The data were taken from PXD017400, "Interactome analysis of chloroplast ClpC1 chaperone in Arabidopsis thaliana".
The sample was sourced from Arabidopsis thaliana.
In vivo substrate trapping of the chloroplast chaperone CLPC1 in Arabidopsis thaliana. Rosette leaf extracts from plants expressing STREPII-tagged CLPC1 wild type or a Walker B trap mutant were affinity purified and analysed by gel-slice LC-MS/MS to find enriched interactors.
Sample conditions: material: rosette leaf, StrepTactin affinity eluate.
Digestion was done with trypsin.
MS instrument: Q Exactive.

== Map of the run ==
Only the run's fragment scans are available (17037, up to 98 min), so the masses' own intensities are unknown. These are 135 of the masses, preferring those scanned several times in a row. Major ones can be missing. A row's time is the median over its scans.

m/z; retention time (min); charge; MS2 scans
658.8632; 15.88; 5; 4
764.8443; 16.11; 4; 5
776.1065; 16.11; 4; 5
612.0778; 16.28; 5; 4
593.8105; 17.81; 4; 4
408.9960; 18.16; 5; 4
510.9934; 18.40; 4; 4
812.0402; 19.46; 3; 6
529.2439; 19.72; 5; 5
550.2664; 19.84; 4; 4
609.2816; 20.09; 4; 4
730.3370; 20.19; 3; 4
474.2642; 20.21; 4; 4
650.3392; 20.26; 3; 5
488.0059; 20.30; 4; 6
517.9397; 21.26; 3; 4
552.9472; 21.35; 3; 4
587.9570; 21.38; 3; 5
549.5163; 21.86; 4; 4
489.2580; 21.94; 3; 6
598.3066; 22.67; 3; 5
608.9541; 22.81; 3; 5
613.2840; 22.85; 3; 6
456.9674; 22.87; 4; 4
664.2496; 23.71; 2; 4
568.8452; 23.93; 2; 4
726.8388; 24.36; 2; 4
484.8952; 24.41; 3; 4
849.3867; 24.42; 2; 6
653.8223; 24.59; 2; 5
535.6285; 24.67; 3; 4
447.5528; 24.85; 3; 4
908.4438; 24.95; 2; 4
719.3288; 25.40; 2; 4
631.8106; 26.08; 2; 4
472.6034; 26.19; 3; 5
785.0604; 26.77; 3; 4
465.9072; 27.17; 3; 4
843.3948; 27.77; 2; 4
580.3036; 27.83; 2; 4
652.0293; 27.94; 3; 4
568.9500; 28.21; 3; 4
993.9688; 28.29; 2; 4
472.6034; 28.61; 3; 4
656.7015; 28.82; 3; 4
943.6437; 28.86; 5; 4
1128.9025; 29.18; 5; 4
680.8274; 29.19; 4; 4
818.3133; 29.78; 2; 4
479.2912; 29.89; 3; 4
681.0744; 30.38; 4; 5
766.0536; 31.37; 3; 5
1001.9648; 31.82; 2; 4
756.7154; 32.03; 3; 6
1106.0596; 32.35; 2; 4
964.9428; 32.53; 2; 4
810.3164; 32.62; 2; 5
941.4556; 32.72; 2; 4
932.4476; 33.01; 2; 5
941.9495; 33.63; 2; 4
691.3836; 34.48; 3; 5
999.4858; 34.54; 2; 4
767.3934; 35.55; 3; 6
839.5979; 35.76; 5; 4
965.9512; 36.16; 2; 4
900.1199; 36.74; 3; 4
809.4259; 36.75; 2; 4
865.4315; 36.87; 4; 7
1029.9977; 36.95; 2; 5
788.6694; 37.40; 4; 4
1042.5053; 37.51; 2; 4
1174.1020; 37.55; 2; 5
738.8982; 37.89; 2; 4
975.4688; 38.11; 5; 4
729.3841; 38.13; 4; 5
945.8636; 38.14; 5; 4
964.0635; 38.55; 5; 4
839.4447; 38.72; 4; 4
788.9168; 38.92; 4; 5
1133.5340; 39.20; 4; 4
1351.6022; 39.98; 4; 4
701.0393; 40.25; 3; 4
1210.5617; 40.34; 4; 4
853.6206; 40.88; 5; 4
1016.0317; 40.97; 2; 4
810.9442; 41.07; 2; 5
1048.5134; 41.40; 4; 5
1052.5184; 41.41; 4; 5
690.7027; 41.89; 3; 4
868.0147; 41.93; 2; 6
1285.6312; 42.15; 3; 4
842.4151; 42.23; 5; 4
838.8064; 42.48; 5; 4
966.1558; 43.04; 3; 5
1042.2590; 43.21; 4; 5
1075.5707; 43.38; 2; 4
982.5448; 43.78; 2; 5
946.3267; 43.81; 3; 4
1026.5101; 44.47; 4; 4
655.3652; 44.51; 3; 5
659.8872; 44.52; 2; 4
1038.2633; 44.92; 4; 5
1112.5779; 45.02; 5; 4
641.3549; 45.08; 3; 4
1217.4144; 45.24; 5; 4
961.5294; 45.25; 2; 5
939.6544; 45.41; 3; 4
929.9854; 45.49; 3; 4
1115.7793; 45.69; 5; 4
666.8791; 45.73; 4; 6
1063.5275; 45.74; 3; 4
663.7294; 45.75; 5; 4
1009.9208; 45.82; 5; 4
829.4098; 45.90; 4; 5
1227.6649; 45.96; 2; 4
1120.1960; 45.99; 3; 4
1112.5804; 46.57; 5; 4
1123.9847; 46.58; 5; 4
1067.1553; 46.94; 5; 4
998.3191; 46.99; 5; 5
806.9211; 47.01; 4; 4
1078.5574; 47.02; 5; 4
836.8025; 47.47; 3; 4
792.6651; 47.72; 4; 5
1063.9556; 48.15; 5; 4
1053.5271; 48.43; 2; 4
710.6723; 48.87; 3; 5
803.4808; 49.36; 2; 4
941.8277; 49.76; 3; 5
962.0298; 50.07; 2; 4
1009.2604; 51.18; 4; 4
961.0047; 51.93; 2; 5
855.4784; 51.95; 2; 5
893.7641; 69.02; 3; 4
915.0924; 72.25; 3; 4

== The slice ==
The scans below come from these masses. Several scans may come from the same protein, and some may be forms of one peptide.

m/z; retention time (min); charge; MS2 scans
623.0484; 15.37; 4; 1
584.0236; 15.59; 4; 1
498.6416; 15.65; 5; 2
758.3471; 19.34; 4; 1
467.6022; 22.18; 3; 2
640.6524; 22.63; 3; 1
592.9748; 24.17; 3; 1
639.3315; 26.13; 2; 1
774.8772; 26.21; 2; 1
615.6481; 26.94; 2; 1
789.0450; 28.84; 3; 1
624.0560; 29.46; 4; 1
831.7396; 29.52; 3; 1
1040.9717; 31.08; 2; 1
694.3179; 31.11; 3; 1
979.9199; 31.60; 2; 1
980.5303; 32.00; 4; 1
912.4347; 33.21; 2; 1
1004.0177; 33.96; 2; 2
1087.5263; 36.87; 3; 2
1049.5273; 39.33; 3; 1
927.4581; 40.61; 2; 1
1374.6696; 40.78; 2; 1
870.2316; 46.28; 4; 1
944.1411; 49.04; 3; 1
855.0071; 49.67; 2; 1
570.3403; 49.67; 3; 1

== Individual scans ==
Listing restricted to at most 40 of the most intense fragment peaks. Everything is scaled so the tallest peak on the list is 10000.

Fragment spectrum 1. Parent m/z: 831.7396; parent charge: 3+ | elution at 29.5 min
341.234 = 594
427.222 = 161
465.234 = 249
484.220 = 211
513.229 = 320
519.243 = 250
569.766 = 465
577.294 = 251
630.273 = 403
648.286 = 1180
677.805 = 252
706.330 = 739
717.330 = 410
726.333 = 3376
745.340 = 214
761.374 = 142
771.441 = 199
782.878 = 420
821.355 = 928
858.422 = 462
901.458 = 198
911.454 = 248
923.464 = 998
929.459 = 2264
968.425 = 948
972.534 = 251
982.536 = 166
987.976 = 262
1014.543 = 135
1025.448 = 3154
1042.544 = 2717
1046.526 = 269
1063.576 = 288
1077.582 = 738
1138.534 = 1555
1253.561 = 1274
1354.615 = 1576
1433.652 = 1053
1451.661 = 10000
Proposed peptides:
#1 TSDSKEPIAIPTDLGFDENC(+57.02)KR	almost certain
Peak identities: y12 = 1451.661, y12(2+) = 726.333, y8 = 1025.448, b10 = 1042.544, b9 = 929.459, y11 = 1354.615, y9 = 1138.534, y10 = 1253.561, b6 = 648.286, y12-H2O = 1433.652, y16(2+) = 923.464, y7 = 968.425, y6 = 821.355, y5 = 706.330, y9(2+) = 569.766, b8 = 858.422, y13(2+) = 782.878, y12-H2O(2+) = 717.330, b6-H2O = 630.273, y8(2+) = 513.229, y17(2+) = 987.976, y11(2+) = 677.805, y4 = 577.294, b5 = 519.243, b9(2+) = 465.234, b9-H2O = 911.454, b7 = 745.340, internal IPTD = 427.222, a10 = 1014.543

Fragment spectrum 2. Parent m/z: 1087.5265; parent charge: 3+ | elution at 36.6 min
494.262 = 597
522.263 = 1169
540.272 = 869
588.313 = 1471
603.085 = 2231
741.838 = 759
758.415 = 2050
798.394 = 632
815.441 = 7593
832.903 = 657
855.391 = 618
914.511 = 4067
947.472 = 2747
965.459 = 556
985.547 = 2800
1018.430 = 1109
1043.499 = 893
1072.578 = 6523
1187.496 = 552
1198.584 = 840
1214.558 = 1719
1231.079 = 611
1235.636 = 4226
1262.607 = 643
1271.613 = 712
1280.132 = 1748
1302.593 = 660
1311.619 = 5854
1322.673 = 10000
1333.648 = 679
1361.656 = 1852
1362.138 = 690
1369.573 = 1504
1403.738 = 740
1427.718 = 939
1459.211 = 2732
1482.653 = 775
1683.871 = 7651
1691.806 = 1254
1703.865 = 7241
Proposed peptides:
#1 EVDPVVYNM(+15.99)LHEDPGNISYSAVGGLGDQIR	highly likely
Peak identities: y13 = 1322.673, y8 = 815.441, y17 = 1703.865, y11 = 1072.578, y24(2+) = 1311.619, y12 = 1235.636, y9 = 914.511, y10 = 985.547, y27(2+) = 1459.211, y7 = 758.415, b22-H2O(2+) = 1214.558, y5 = 588.313, b5-H2O = 522.263, b5 = 540.272, y24-H2O(2+) = 1302.593, y19-H2O(2+) = 965.459

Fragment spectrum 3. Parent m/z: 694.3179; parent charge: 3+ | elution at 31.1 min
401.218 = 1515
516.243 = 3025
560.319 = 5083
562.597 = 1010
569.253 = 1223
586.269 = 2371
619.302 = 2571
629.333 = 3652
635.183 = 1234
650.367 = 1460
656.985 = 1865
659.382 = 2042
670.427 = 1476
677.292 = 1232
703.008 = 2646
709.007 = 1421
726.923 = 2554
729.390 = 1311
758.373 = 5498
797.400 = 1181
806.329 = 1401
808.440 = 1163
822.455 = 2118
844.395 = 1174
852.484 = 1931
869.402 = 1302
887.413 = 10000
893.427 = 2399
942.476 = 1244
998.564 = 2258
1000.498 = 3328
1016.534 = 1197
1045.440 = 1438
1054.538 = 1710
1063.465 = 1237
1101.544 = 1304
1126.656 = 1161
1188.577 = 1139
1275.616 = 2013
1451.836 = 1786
Proposed peptides:
#1 NAAEQYESSTIEEIDEPR	almost certain
Peak identities: y7 = 887.413, y6 = 758.373, y5 = 629.333, y8 = 1000.498, y4 = 516.243, y11 = 1275.616, y3 = 401.218, b7 = 806.329, y9 = 1101.544, y7-H2O = 869.402, b6 = 677.292, y10 = 1188.577

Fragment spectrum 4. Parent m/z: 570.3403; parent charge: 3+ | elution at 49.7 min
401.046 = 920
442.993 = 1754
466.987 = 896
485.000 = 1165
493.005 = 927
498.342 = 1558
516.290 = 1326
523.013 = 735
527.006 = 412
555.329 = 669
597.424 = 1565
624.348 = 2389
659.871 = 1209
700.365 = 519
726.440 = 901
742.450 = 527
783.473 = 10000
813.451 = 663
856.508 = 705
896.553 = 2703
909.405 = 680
Proposed peptides:
#1 SLQSVGQIIGEVLRPL	highly likely
Peak identities: y7 = 783.473, y8 = 896.553, y4 = 498.342, b8 = 813.451, b7 = 700.365

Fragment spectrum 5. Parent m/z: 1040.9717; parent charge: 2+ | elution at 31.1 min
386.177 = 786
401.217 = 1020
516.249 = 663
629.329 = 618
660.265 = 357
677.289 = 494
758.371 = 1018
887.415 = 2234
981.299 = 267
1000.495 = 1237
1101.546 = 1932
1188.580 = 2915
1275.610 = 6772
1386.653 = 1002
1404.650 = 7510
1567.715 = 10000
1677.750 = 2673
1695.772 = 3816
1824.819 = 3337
The same neutral mass as scan 3, in a different charge state and at about the same time. Recurring here: scan 3's y4, y5, y6, y7, y8, y9, y10 and y11.
Proposed peptides:
#1 NAAEQYESSTIEEIDEPR	almost certain
Peak identities: y13 = 1567.715, y12 = 1404.650, y11 = 1275.610, y14 = 1695.772, y15 = 1824.819, y10 = 1188.580, y14-H2O = 1677.750, y7 = 887.415, y9 = 1101.546, y8 = 1000.495, y3 = 401.217, y6 = 758.371, y12-H2O = 1386.653, y4 = 516.249, y5 = 629.329, b6 = 677.289, b6-NH3 = 660.265

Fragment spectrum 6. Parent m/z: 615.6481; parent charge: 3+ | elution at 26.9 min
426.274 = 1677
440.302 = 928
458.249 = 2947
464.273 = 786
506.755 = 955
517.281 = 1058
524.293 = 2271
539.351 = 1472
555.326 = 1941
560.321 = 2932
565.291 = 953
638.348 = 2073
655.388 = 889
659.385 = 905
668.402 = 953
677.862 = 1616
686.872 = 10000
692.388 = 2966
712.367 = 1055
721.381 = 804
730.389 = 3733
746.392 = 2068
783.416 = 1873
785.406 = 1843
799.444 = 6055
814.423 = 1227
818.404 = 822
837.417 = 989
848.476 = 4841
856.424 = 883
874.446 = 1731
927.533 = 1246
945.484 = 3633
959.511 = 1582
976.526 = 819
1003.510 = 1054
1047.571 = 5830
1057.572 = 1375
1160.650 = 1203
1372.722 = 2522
Proposed peptides:
#1 EQQSPDIAQGVHGHLTK	almost certain
Peak identities: y13(2+) = 686.872, y10 = 1047.571, y8 = 848.476, y14(2+) = 730.389, y6 = 692.388, y13 = 1372.722, y10(2+) = 524.293, y12(2+) = 638.348, y5 = 555.326, y15-H2O(2+) = 785.406, y13-H2O(2+) = 677.862, y9-NH3 = 959.511, y11 = 1160.650, y9 = 976.526, y14-H2O(2+) = 721.381

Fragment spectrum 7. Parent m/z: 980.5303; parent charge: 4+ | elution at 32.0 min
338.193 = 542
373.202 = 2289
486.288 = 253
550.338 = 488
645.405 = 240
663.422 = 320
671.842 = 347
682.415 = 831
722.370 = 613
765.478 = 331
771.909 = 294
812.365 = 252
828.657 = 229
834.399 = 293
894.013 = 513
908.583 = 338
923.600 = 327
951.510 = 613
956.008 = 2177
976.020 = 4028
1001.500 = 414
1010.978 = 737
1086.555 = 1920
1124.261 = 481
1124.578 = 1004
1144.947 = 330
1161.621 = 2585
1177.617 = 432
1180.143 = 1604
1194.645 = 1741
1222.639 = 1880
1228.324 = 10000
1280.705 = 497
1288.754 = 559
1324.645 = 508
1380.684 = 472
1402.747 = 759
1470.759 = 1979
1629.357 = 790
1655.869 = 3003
Proposed peptides:
#1 VHTVLISTQHDETVTNDEIAADLKEHVIKPVIPEK	highly likely
Peak identities: y33(3+) = 1228.324, p-H2O(4+) = 976.020, y31(3+) = 1161.621, y3 = 373.202, y26(2+) = 1470.759, y32(3+) = 1194.645, y21(2+) = 1180.143, y6 = 682.415, b13-H2O(2+) = 722.370, y11 = 1288.754, y16(2+) = 894.013, b5 = 550.338, b25(2+) = 1380.684, b12-H2O(2+) = 671.842, y13(2+) = 765.478, y8 = 923.600, b6 = 663.422, b14-H2O(2+) = 771.909, y4 = 486.288, b6-H2O = 645.405

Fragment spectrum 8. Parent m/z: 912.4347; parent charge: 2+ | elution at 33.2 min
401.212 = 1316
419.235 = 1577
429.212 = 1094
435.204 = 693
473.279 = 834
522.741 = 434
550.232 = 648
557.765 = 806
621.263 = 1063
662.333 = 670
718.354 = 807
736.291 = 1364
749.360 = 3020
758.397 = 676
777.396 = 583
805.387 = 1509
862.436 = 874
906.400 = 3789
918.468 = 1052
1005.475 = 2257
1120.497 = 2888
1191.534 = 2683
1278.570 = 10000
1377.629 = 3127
Proposed peptides:
#1 EIGFVSADVGLDADNC(+71.04)K	more likely than not
Peak identities: y12 = 1278.570, y8 = 906.400, y13 = 1377.629, y10 = 1120.497, y11 = 1191.534, y9 = 1005.475, y6 = 736.291, b4-H2O = 429.212, y5 = 621.263, b9 = 918.468, y3 = 435.204, y4 = 550.232

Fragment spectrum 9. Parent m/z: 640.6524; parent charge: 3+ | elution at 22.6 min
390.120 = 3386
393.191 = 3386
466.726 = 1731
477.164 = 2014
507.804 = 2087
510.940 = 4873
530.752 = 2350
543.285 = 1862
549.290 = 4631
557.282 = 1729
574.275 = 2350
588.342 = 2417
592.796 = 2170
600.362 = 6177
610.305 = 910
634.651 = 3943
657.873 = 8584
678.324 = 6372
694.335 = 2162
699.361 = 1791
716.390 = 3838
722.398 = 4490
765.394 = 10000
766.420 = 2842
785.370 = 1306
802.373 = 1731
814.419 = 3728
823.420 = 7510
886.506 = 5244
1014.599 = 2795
Proposed peptides:
#1 (-17.03)-QYDSEDGKKGIQAQLEK	almost certain
Peak identities: y12(2+) = 657.873, y15(2+) = 823.420, y11(2+) = 600.362, y8 = 886.506, y15(3+) = 549.290, y13(2+) = 722.398, p-H2O(3+) = 634.651, y6 = 716.390, y15-H2O(2+) = 814.419, y9 = 1014.599, y5 = 588.342, y9(2+) = 507.804, b4 = 477.164, y6-NH3 = 699.361

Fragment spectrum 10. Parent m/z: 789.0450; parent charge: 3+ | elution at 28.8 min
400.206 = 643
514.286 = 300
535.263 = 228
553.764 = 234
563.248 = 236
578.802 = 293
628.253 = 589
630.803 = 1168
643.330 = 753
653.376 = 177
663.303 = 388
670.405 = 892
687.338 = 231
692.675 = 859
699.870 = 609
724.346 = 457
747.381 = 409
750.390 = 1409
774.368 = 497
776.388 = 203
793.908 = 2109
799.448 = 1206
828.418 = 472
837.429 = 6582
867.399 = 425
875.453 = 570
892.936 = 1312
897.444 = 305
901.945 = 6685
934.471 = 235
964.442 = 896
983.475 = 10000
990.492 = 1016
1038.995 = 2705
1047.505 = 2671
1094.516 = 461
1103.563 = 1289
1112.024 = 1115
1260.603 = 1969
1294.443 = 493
Proposed peptides:
#1 AAEQYESSTIEEIDEPRLER	almost certain
Peak identities: y16(2+) = 983.475, y15(2+) = 901.945, y14(2+) = 837.429, y17-NH3(2+) = 1038.995, y17(2+) = 1047.505, y13(2+) = 793.908, y12(2+) = 750.390, y15-H2O(2+) = 892.936, y6 = 799.448, y18(2+) = 1112.024, y5 = 670.405, y10(2+) = 643.330, y11(2+) = 699.870, y14-H2O(2+) = 828.418, y7-NH3 = 897.444, y8(2+) = 514.286, y9(2+) = 578.802, b5 = 563.248, y5-NH3 = 653.376

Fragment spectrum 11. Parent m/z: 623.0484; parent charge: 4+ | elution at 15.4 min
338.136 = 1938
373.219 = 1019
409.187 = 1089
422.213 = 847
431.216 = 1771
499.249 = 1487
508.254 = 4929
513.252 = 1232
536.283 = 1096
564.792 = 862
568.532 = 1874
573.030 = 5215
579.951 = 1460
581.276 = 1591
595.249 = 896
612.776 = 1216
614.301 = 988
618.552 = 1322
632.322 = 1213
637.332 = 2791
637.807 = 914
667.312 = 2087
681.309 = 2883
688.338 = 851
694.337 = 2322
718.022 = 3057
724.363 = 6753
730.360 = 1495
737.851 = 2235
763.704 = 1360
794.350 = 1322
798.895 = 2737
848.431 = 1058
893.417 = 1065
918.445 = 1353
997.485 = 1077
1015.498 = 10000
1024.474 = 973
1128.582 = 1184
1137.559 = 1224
Proposed peptides:
#1 AEHAADAQVHGHHLPGHSTYPTR	highly likely
Peak identities: y9 = 1015.498, y6 = 724.363, y21(4+) = 573.030, y9(2+) = 508.254, y20(3+) = 718.022, b13(2+) = 681.309, y5 = 637.332, y14(2+) = 798.895, y19(3+) = 694.337, b14(2+) = 737.851, y7(2+) = 431.216, y13(2+) = 730.360, y9-H2O(2+) = 499.249, y21(3+) = 763.704, y8 = 918.445, p-H2O(4+) = 618.552, b8 = 794.350, b12(2+) = 612.776, y17(3+) = 632.322, y10 = 1128.582, y4 = 536.283, b4 = 409.187, y9-H2O = 997.485, b9 = 893.417, y15(2+) = 848.431, y3 = 373.219, b6 = 595.249, y10(2+) = 564.792, y7-H2O(2+) = 422.213

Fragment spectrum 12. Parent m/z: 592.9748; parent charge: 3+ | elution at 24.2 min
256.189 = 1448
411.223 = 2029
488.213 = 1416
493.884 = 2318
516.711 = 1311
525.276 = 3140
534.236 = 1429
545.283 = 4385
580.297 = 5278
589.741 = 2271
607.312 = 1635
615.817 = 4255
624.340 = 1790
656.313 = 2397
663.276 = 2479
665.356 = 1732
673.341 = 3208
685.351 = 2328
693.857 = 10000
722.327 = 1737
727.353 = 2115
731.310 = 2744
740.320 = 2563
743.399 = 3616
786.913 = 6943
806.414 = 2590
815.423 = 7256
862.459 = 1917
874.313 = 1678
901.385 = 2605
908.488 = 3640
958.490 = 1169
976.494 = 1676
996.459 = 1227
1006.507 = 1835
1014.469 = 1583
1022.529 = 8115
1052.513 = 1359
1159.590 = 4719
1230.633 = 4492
Proposed peptides:
#1 FGSVGVAHNGNLVNYTK	almost certain
Peak identities: y13(2+) = 693.857, y9 = 1022.529, y16(2+) = 815.423, y15(2+) = 786.913, y10(2+) = 580.297, y10 = 1159.590, y11 = 1230.633, y11(2+) = 615.817, y8 = 908.488, y14(2+) = 743.399, y4 = 525.276, y16-H2O(2+) = 806.414, y13-NH3(2+) = 685.351, y3 = 411.223, y5 = 624.340, y12(2+) = 665.356, y5-NH3 = 607.312

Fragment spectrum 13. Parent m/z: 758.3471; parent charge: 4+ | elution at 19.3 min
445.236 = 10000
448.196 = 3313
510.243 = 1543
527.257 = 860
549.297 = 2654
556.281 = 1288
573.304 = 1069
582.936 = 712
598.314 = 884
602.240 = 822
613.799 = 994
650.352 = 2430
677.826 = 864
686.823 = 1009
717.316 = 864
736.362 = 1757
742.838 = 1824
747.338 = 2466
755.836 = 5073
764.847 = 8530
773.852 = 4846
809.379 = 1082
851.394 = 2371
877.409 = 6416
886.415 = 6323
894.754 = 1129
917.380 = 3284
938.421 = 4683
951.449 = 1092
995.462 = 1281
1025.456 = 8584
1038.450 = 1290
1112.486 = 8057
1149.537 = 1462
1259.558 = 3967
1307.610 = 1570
Proposed peptides:
#1 QHAQPGKEHVMESSPQFSSSDYQPSNK	highly likely
Peak identities: y4 = 445.236, y9 = 1025.456, b14-H2O(2+) = 764.847, y10 = 1112.486, b16-H2O(2+) = 877.409, b16(2+) = 886.415, b14(2+) = 773.852, y8 = 938.421, y11 = 1259.558, b4-NH3 = 448.196, y7 = 851.394, y13(2+) = 742.838, y6 = 736.362, y5 = 573.304, b12(2+) = 686.823, b12-H2O(2+) = 677.826

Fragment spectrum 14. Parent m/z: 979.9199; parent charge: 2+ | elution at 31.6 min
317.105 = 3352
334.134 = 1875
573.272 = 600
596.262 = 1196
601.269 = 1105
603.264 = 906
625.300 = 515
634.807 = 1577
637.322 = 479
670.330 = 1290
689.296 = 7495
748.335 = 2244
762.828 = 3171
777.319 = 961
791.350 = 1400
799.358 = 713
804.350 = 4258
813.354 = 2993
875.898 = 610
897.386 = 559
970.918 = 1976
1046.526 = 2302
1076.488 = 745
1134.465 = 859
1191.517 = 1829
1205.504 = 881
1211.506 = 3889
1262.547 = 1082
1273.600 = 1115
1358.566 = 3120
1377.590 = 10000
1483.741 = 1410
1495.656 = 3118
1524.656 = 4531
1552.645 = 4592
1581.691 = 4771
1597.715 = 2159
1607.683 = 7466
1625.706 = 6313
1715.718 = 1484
Proposed peptides:
#1 TAAYGHFGRDDADFTWE	almost certain
Peak identities: b13 = 1377.590, b13(2+) = 689.296, b15-H2O = 1607.683, b15 = 1625.706, y13 = 1552.645, b14 = 1524.656, b15-H2O(2+) = 804.350, y10 = 1211.506, b14(2+) = 762.828, y11 = 1358.566, b15(2+) = 813.354, b7 = 748.335, p-H2O(2+) = 970.918, y2 = 334.134, b11 = 1191.517, y14 = 1715.718, b11(2+) = 596.262, b6 = 601.269, b12 = 1262.547, b10 = 1076.488, b16-H2O(2+) = 897.386

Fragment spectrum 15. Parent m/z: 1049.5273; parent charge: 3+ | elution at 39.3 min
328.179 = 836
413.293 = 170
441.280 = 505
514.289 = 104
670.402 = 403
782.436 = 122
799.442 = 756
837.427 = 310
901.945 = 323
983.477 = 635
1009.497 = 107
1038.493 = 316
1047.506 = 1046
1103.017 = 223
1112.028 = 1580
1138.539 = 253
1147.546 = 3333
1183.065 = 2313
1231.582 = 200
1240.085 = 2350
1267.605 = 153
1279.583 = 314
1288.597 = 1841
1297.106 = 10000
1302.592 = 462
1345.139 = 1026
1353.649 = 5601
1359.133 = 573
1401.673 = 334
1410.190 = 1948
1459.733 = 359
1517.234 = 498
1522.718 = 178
Relative to scan 10, this peptide measures about 781.45 Da heavier. The peaks in common include that scan's y5, y6, y14(2+), y15(2+), y16(2+), y17(2+) and y18(2+).
Proposed peptides:
#1 IDVLINNAAEQYESSTIEEIDEPRLER	almost certain
Peak identities: y22(2+) = 1297.106, y23(2+) = 1353.649, y19(2+) = 1147.546, y21(2+) = 1240.085, y20(2+) = 1183.065, y24(2+) = 1410.190, y22-NH3(2+) = 1288.597, y18(2+) = 1112.028, y17(2+) = 1047.506, y23-NH3(2+) = 1345.139, y6 = 799.442, y16(2+) = 983.477, y26(2+) = 1517.234, y5 = 670.402, y25(2+) = 1459.733, y24-NH3(2+) = 1401.673, y15(2+) = 901.945, y17-H2O(2+) = 1038.493, y14(2+) = 837.427, y19-H2O(2+) = 1138.539, y18-H2O(2+) = 1103.017, y21-NH3(2+) = 1231.582, b7 = 782.436

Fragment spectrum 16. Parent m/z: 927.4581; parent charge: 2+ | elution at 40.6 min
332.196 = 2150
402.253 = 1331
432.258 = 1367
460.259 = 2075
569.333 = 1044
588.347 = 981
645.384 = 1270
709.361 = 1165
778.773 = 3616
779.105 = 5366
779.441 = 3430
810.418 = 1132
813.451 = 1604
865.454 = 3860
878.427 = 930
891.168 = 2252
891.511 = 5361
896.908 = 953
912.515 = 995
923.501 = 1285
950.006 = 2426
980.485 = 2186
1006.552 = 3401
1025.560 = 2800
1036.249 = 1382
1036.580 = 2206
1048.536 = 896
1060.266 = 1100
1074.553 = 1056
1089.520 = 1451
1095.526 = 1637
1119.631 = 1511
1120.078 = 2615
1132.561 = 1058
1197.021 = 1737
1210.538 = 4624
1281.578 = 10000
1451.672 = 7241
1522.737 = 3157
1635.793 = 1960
Proposed peptides:
#1 AFIAGIADDN(+0.98)GYGWAIAK	almost certain
Peak identities: y12 = 1281.578, y14 = 1451.672, y11 = 1210.538, y8 = 865.454, y15 = 1522.737, y9 = 980.485, b3 = 332.196, b5 = 460.259, y16 = 1635.793, y10 = 1095.526, a5 = 432.258, y6 = 645.384, y5 = 588.347

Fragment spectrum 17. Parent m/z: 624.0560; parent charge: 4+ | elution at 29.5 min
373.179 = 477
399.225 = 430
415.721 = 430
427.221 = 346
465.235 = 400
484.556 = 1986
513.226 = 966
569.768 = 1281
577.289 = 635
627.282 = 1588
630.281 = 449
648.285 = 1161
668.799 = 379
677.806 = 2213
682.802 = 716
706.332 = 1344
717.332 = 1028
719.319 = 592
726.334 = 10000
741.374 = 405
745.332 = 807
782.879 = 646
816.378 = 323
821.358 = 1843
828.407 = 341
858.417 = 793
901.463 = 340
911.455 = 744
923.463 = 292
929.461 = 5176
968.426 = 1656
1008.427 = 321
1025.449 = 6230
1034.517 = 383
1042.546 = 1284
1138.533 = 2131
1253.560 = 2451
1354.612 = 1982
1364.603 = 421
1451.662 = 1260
The same neutral mass as scan 1, in a different charge state and at about the same time. Recurring here: that scan's y9(2+), y10, y11, y11(2+), y12, y12(2+), y13(2+) and y16(2+).
Proposed peptides:
#1 TSDSKEPIAIPTDLGFDENC(+57.02)KR	almost certain
Peak identities: y12(2+) = 726.334, y8 = 1025.449, b9 = 929.461, y10 = 1253.560, y11(2+) = 677.806, y9 = 1138.533, y12(3+) = 484.556, y11 = 1354.612, y6 = 821.358, y7 = 968.426, y10(2+) = 627.282, y5 = 706.332, b10 = 1042.546, y9(2+) = 569.768, y12 = 1451.662, b6 = 648.285, y12-H2O(2+) = 717.332, y8(2+) = 513.226, b7 = 745.332, b8 = 858.417, b9-H2O = 911.455, y13(2+) = 782.879, y4 = 577.289, b6-H2O = 630.281, b9(2+) = 465.235, y11-H2O(2+) = 668.799, internal IPTD = 427.221, b16-NH3(2+) = 828.407, a9 = 901.463, y8-NH3 = 1008.427, y16(2+) = 923.463

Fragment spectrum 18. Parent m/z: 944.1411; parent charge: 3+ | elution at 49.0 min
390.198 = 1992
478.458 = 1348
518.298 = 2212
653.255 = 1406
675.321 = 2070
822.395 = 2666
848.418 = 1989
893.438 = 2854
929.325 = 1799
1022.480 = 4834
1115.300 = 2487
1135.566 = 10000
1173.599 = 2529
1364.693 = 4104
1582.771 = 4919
Proposed peptides:
#1 KLEFPWTTSTYNNIIEAFADVGDAK	highly likely
Peak identities: y11 = 1135.566, b13 = 1582.771, y10 = 1022.480, y9 = 893.438, y8 = 822.395, b10-H2O = 1173.599, b4 = 518.298, y7 = 675.321, y4 = 390.198, b14(2+) = 848.418

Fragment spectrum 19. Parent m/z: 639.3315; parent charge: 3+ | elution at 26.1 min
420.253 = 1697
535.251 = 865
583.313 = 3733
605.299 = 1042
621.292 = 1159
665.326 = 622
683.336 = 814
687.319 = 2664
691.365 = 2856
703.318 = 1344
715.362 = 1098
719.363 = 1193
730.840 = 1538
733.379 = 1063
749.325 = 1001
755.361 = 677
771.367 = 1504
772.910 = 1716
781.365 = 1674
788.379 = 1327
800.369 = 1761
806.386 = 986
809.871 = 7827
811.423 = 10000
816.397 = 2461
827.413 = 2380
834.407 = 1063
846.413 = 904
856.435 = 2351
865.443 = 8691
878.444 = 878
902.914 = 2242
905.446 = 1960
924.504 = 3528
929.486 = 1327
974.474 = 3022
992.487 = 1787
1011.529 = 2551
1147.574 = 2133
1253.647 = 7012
Proposed peptides:
#1 SVNAYKGNASLLDYTATK	almost certain
Peak identities: y7 = 811.423, y16(2+) = 865.443, y12 = 1253.647, y5 = 583.313, y8 = 924.504, b10-H2O = 974.474, y13(2+) = 691.365, y9 = 1011.529, b8-H2O = 816.397, y16-H2O(2+) = 856.435, b9 = 905.446, b10 = 992.487, y14(2+) = 772.910, y4 = 420.253, b8 = 834.407, b5 = 535.251

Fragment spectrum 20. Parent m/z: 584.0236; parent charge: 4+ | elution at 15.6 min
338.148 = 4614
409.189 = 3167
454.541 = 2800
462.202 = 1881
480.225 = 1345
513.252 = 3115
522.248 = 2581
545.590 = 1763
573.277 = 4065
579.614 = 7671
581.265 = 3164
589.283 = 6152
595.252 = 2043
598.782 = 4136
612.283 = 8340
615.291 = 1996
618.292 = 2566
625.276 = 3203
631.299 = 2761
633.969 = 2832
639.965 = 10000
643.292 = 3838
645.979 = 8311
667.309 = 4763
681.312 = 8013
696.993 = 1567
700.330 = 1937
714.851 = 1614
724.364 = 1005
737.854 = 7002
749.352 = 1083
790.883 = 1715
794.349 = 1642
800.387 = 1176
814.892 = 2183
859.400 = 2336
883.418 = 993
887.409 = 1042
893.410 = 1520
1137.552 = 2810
Relative to scan 11, this peptide measures about 156.10 Da lighter. Shared peaks include that scan's b4, b6, b8, b9, b13(2+) and b14(2+). Moved by the same mass: scan 11's y9 to 859.400 (y8 here).
Proposed peptides:
#1 AEHAADAQVHGHHLPGHSTYPT	highly likely
Peak identities: b13(2+) = 681.312, b14(2+) = 737.854, b17(3+) = 589.283, b3 = 338.148, internal PGHSTY = 643.292, b4 = 409.189, b13(3+) = 454.541, b18(3+) = 618.292, y8 = 859.400, b16(2+) = 814.892, b6 = 595.252, b5-H2O = 462.202, b8 = 794.349, b9 = 893.410, b5 = 480.225, b17(2+) = 883.418

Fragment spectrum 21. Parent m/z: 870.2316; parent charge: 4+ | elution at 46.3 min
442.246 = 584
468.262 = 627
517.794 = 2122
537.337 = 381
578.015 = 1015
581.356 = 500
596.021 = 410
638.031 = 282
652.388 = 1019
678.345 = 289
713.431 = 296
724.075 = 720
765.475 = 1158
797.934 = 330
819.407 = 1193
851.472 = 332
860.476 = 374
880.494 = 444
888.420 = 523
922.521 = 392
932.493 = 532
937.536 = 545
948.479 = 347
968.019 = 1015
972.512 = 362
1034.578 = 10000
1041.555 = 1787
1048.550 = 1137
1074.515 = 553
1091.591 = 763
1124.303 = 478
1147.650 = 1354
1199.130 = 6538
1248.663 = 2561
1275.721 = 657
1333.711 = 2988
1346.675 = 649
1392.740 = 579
Proposed peptides:
#1 VLQTITGVGLVSEVFSESKLDQLPGDIAIGHVR	highly likely
Peak identities: y10 = 1034.578, y22(2+) = 1199.130, y25(2+) = 1333.711, y23(2+) = 1248.663, y10(2+) = 517.794, y19(2+) = 1041.555, y11 = 1147.650, y7 = 765.475, y6 = 652.388, y18(2+) = 968.019, y12 = 1275.721, y4 = 468.262, y9 = 937.536, y5 = 581.356, y8 = 880.494, b5-H2O = 537.337, y16-NH3(2+) = 851.472, b7 = 713.431

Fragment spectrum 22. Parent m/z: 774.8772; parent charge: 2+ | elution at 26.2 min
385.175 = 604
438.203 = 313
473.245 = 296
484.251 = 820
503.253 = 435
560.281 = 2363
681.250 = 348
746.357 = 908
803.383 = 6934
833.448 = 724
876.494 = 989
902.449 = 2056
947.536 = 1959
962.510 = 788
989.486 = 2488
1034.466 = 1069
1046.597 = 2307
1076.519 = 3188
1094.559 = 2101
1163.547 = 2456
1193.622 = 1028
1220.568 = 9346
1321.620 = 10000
Proposed peptides:
#1 NLTGSSSVGWGGGVDR	almost certain
Peak identities: y14 = 1321.620, y13 = 1220.568, b9 = 803.383, y11 = 1076.519, b10 = 989.486, y12 = 1163.547, y6 = 560.281, y9 = 902.449, b8 = 746.357, y5 = 503.253

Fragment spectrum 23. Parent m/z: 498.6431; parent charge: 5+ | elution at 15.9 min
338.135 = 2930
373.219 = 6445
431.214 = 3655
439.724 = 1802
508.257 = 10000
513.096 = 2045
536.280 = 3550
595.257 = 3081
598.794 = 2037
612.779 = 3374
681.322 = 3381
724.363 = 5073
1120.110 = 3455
Same neutral mass as scan 11, at another charge. The peaks in common include that scan's b6, b12(2+), y3, y4, y6, y7(2+) and y9(2+).
Proposed peptides:
#1 AEHAADAQVHGHHLPGHSTYPTR	highly likely
Peak identities: y9(2+) = 508.257, y3 = 373.219, y6 = 724.363, y7(2+) = 431.214, y4 = 536.280, b12(2+) = 612.779, b6 = 595.257

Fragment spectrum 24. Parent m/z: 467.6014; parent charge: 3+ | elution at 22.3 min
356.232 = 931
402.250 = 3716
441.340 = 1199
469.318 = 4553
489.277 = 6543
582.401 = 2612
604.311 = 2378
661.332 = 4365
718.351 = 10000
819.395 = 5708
Proposed peptides:
#1 GKVALITGGDSGIGR	almost certain
Peak identities: y8 = 718.351, y5 = 489.277, y9 = 819.395, b5 = 469.318, y7 = 661.332, y4 = 402.250, b6 = 582.401, y6 = 604.311, b4 = 356.232

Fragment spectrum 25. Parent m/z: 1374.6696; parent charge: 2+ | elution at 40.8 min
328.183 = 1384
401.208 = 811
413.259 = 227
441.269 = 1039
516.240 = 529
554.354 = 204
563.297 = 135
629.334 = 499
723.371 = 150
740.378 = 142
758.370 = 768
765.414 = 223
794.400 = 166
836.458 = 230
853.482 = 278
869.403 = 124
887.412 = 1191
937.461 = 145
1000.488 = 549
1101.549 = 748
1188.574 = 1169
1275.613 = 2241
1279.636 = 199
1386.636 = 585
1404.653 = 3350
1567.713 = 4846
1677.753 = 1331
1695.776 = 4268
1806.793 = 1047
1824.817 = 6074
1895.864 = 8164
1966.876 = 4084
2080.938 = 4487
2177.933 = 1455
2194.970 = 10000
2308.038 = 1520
Relative to scan 3, this peptide measures about 667.39 Da heavier. Shared peaks include scan 3's y4, y5, y6, y7, y8, y9, y10 and y11.
Proposed peptides:
#1 IDVLINNAAEQYESSTIEEIDEPR	almost certain
Peak identities: y19 = 2194.970, y16 = 1895.864, y15 = 1824.817, y13 = 1567.713, y18 = 2080.938, y14 = 1695.776, y17 = 1966.876, y12 = 1404.653, y11 = 1275.613, y20 = 2308.038, y19-NH3 = 2177.933, b3 = 328.183, y14-H2O = 1677.753, y7 = 887.412, y10 = 1188.574, y15-H2O = 1806.793, b4 = 441.269, y3 = 401.208, y6 = 758.370, y9 = 1101.549, y12-H2O = 1386.636, y8 = 1000.488, y4 = 516.240, y5 = 629.334, b8 = 853.482, b8-NH3 = 836.458, b7-NH3 = 765.414, b5 = 554.354, y7-H2O = 869.403

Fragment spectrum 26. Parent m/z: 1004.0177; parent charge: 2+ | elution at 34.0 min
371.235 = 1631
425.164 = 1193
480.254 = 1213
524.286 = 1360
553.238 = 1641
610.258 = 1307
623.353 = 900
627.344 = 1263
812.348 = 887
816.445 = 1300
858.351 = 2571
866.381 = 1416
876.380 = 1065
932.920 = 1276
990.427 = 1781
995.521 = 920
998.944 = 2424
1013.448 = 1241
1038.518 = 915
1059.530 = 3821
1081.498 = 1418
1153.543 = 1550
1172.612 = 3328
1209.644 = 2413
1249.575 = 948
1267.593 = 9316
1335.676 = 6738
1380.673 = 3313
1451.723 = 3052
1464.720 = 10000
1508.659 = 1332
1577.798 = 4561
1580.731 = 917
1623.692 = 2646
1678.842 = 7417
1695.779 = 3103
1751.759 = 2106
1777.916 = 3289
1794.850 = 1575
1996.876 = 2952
Proposed peptides:
#1 TQVTIEYINESGAMVPVR	almost certain
Peak identities: y13 = 1464.720, y15 = 1678.842, y12 = 1335.676, y14 = 1577.798, y10 = 1059.530, y11 = 1172.612, y16 = 1777.916, y3 = 371.235, y8 = 816.445

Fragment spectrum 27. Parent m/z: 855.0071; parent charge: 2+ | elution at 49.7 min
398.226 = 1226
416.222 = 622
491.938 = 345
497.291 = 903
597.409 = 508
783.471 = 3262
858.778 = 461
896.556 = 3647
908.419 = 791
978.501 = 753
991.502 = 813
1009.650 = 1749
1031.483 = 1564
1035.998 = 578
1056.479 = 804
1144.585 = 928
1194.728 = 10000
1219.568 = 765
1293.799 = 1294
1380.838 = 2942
Proposed peptides:
#1 SLQSVGQIIGEVLRPL	highly likely
Peak identities: y11 = 1194.728, y8 = 896.556, y7 = 783.471, y13 = 1380.838, y9 = 1009.650, y12 = 1293.799, b4 = 416.222, y5 = 597.409

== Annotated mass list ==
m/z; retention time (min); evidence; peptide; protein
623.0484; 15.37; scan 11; AEHAADAQVHGHHLPGHSTYPTR; LEA18
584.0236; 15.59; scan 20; AEHAADAQVHGHHLPGHSTYPT; LEA18
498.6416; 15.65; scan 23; AEHAADAQVHGHHLPGHSTYPTR; LEA18
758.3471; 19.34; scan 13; QHAQPGKEHVMESSPQFSSSDYQPSNK; ChlADR1
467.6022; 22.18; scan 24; GKVALITGGDSGIGR; ChlADR1
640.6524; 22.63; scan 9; (-17.03)-QYDSEDGKKGIQAQLEK; ARP1
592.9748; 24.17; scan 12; FGSVGVAHNGNLVNYTK; ASE2
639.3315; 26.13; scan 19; SVNAYKGNASLLDYTATK; ChlADR1
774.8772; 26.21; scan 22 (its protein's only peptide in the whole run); NLTGSSSVGWGGGVDR; At4g12130 (rests on one peptide)
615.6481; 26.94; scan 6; EQQSPDIAQGVHGHLTK; METK4 (or a close relative)
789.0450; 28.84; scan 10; AAEQYESSTIEEIDEPRLER; ChlADR1
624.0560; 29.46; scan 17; TSDSKEPIAIPTDLGFDENC(+57.02)KR; ChlADR1
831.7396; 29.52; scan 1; TSDSKEPIAIPTDLGFDENC(+57.02)KR; ChlADR1
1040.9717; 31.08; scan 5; NAAEQYESSTIEEIDEPR; ChlADR1
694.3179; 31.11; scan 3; NAAEQYESSTIEEIDEPR; ChlADR1
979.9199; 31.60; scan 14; TAAYGHFGRDDADFTWE; METK4
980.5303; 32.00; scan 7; VHTVLISTQHDETVTNDEIAADLKEHVIKPVIPEK; METK4
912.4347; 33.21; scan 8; EIGFVSADVGLDADNC(+71.04)K (uncertain); METK4, if the peptide is right
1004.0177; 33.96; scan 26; TQVTIEYINESGAMVPVR; METK4
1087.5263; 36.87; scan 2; EVDPVVYNM(+15.99)LHEDPGNISYSAVGGLGDQIR; RPT4A (or a close relative)
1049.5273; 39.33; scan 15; IDVLINNAAEQYESSTIEEIDEPRLER; ChlADR1
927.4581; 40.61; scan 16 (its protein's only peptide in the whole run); AFIAGIADDN(+0.98)GYGWAIAK; MOD1 (rests on one peptide)
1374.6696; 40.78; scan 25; IDVLINNAAEQYESSTIEEIDEPR; ChlADR1
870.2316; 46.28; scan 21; VLQTITGVGLVSEVFSESKLDQLPGDIAIGHVR; ASE2
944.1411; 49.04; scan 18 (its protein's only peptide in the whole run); KLEFPWTTSTYNNIIEAFADVGDAK; EMB2750 (rests on one peptide)
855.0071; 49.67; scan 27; SLQSVGQIIGEVLRPL; RPT4A (or a close relative)
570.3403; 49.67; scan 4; SLQSVGQIIGEVLRPL; RPT4A (or a close relative)

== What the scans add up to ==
- Scans 1, 3, 5, 10, 13, 15, 17, 19, 24 and 25: 8 peptides of NADPH-dependent aldehyde reductase 1, chloroplastic (ChlADR1, Q9FZ42). These scans cover residues 8-34, 37-51, 89-110, 122-148 and 179-196 of its 288 residues.
- Scans 2, 4 and 27: 2 peptides of 26S proteasome regulatory subunit 10B homolog A (RPT4A, Q9SEI3). These scans cover residues 55-70 and 120-149 of its 399 residues. Each could also come from a close relative.
- Scans 6, 7, 14 and 26: 4 peptides of S-adenosylmethionine synthase 4 (METK4, Q9LUT2). These scans cover residues 97-113, 170-222 and 365-381 of its 393 residues. 1 of the peptides could also come from a close relative. Scan 8 may belong here too.
- Scans 11, 20 and 23: 2 peptides of Late embryogenesis abundant protein 18 (LEA18, Q96273). These scans cover residues 64-86 of its 97 residues.
- Scans 12 and 21: 2 peptides of Amidophosphoribosyltransferase 2, chloroplastic (ASE2, Q9STG9). These scans cover residues 127-159 and 180-196 of its 561 residues.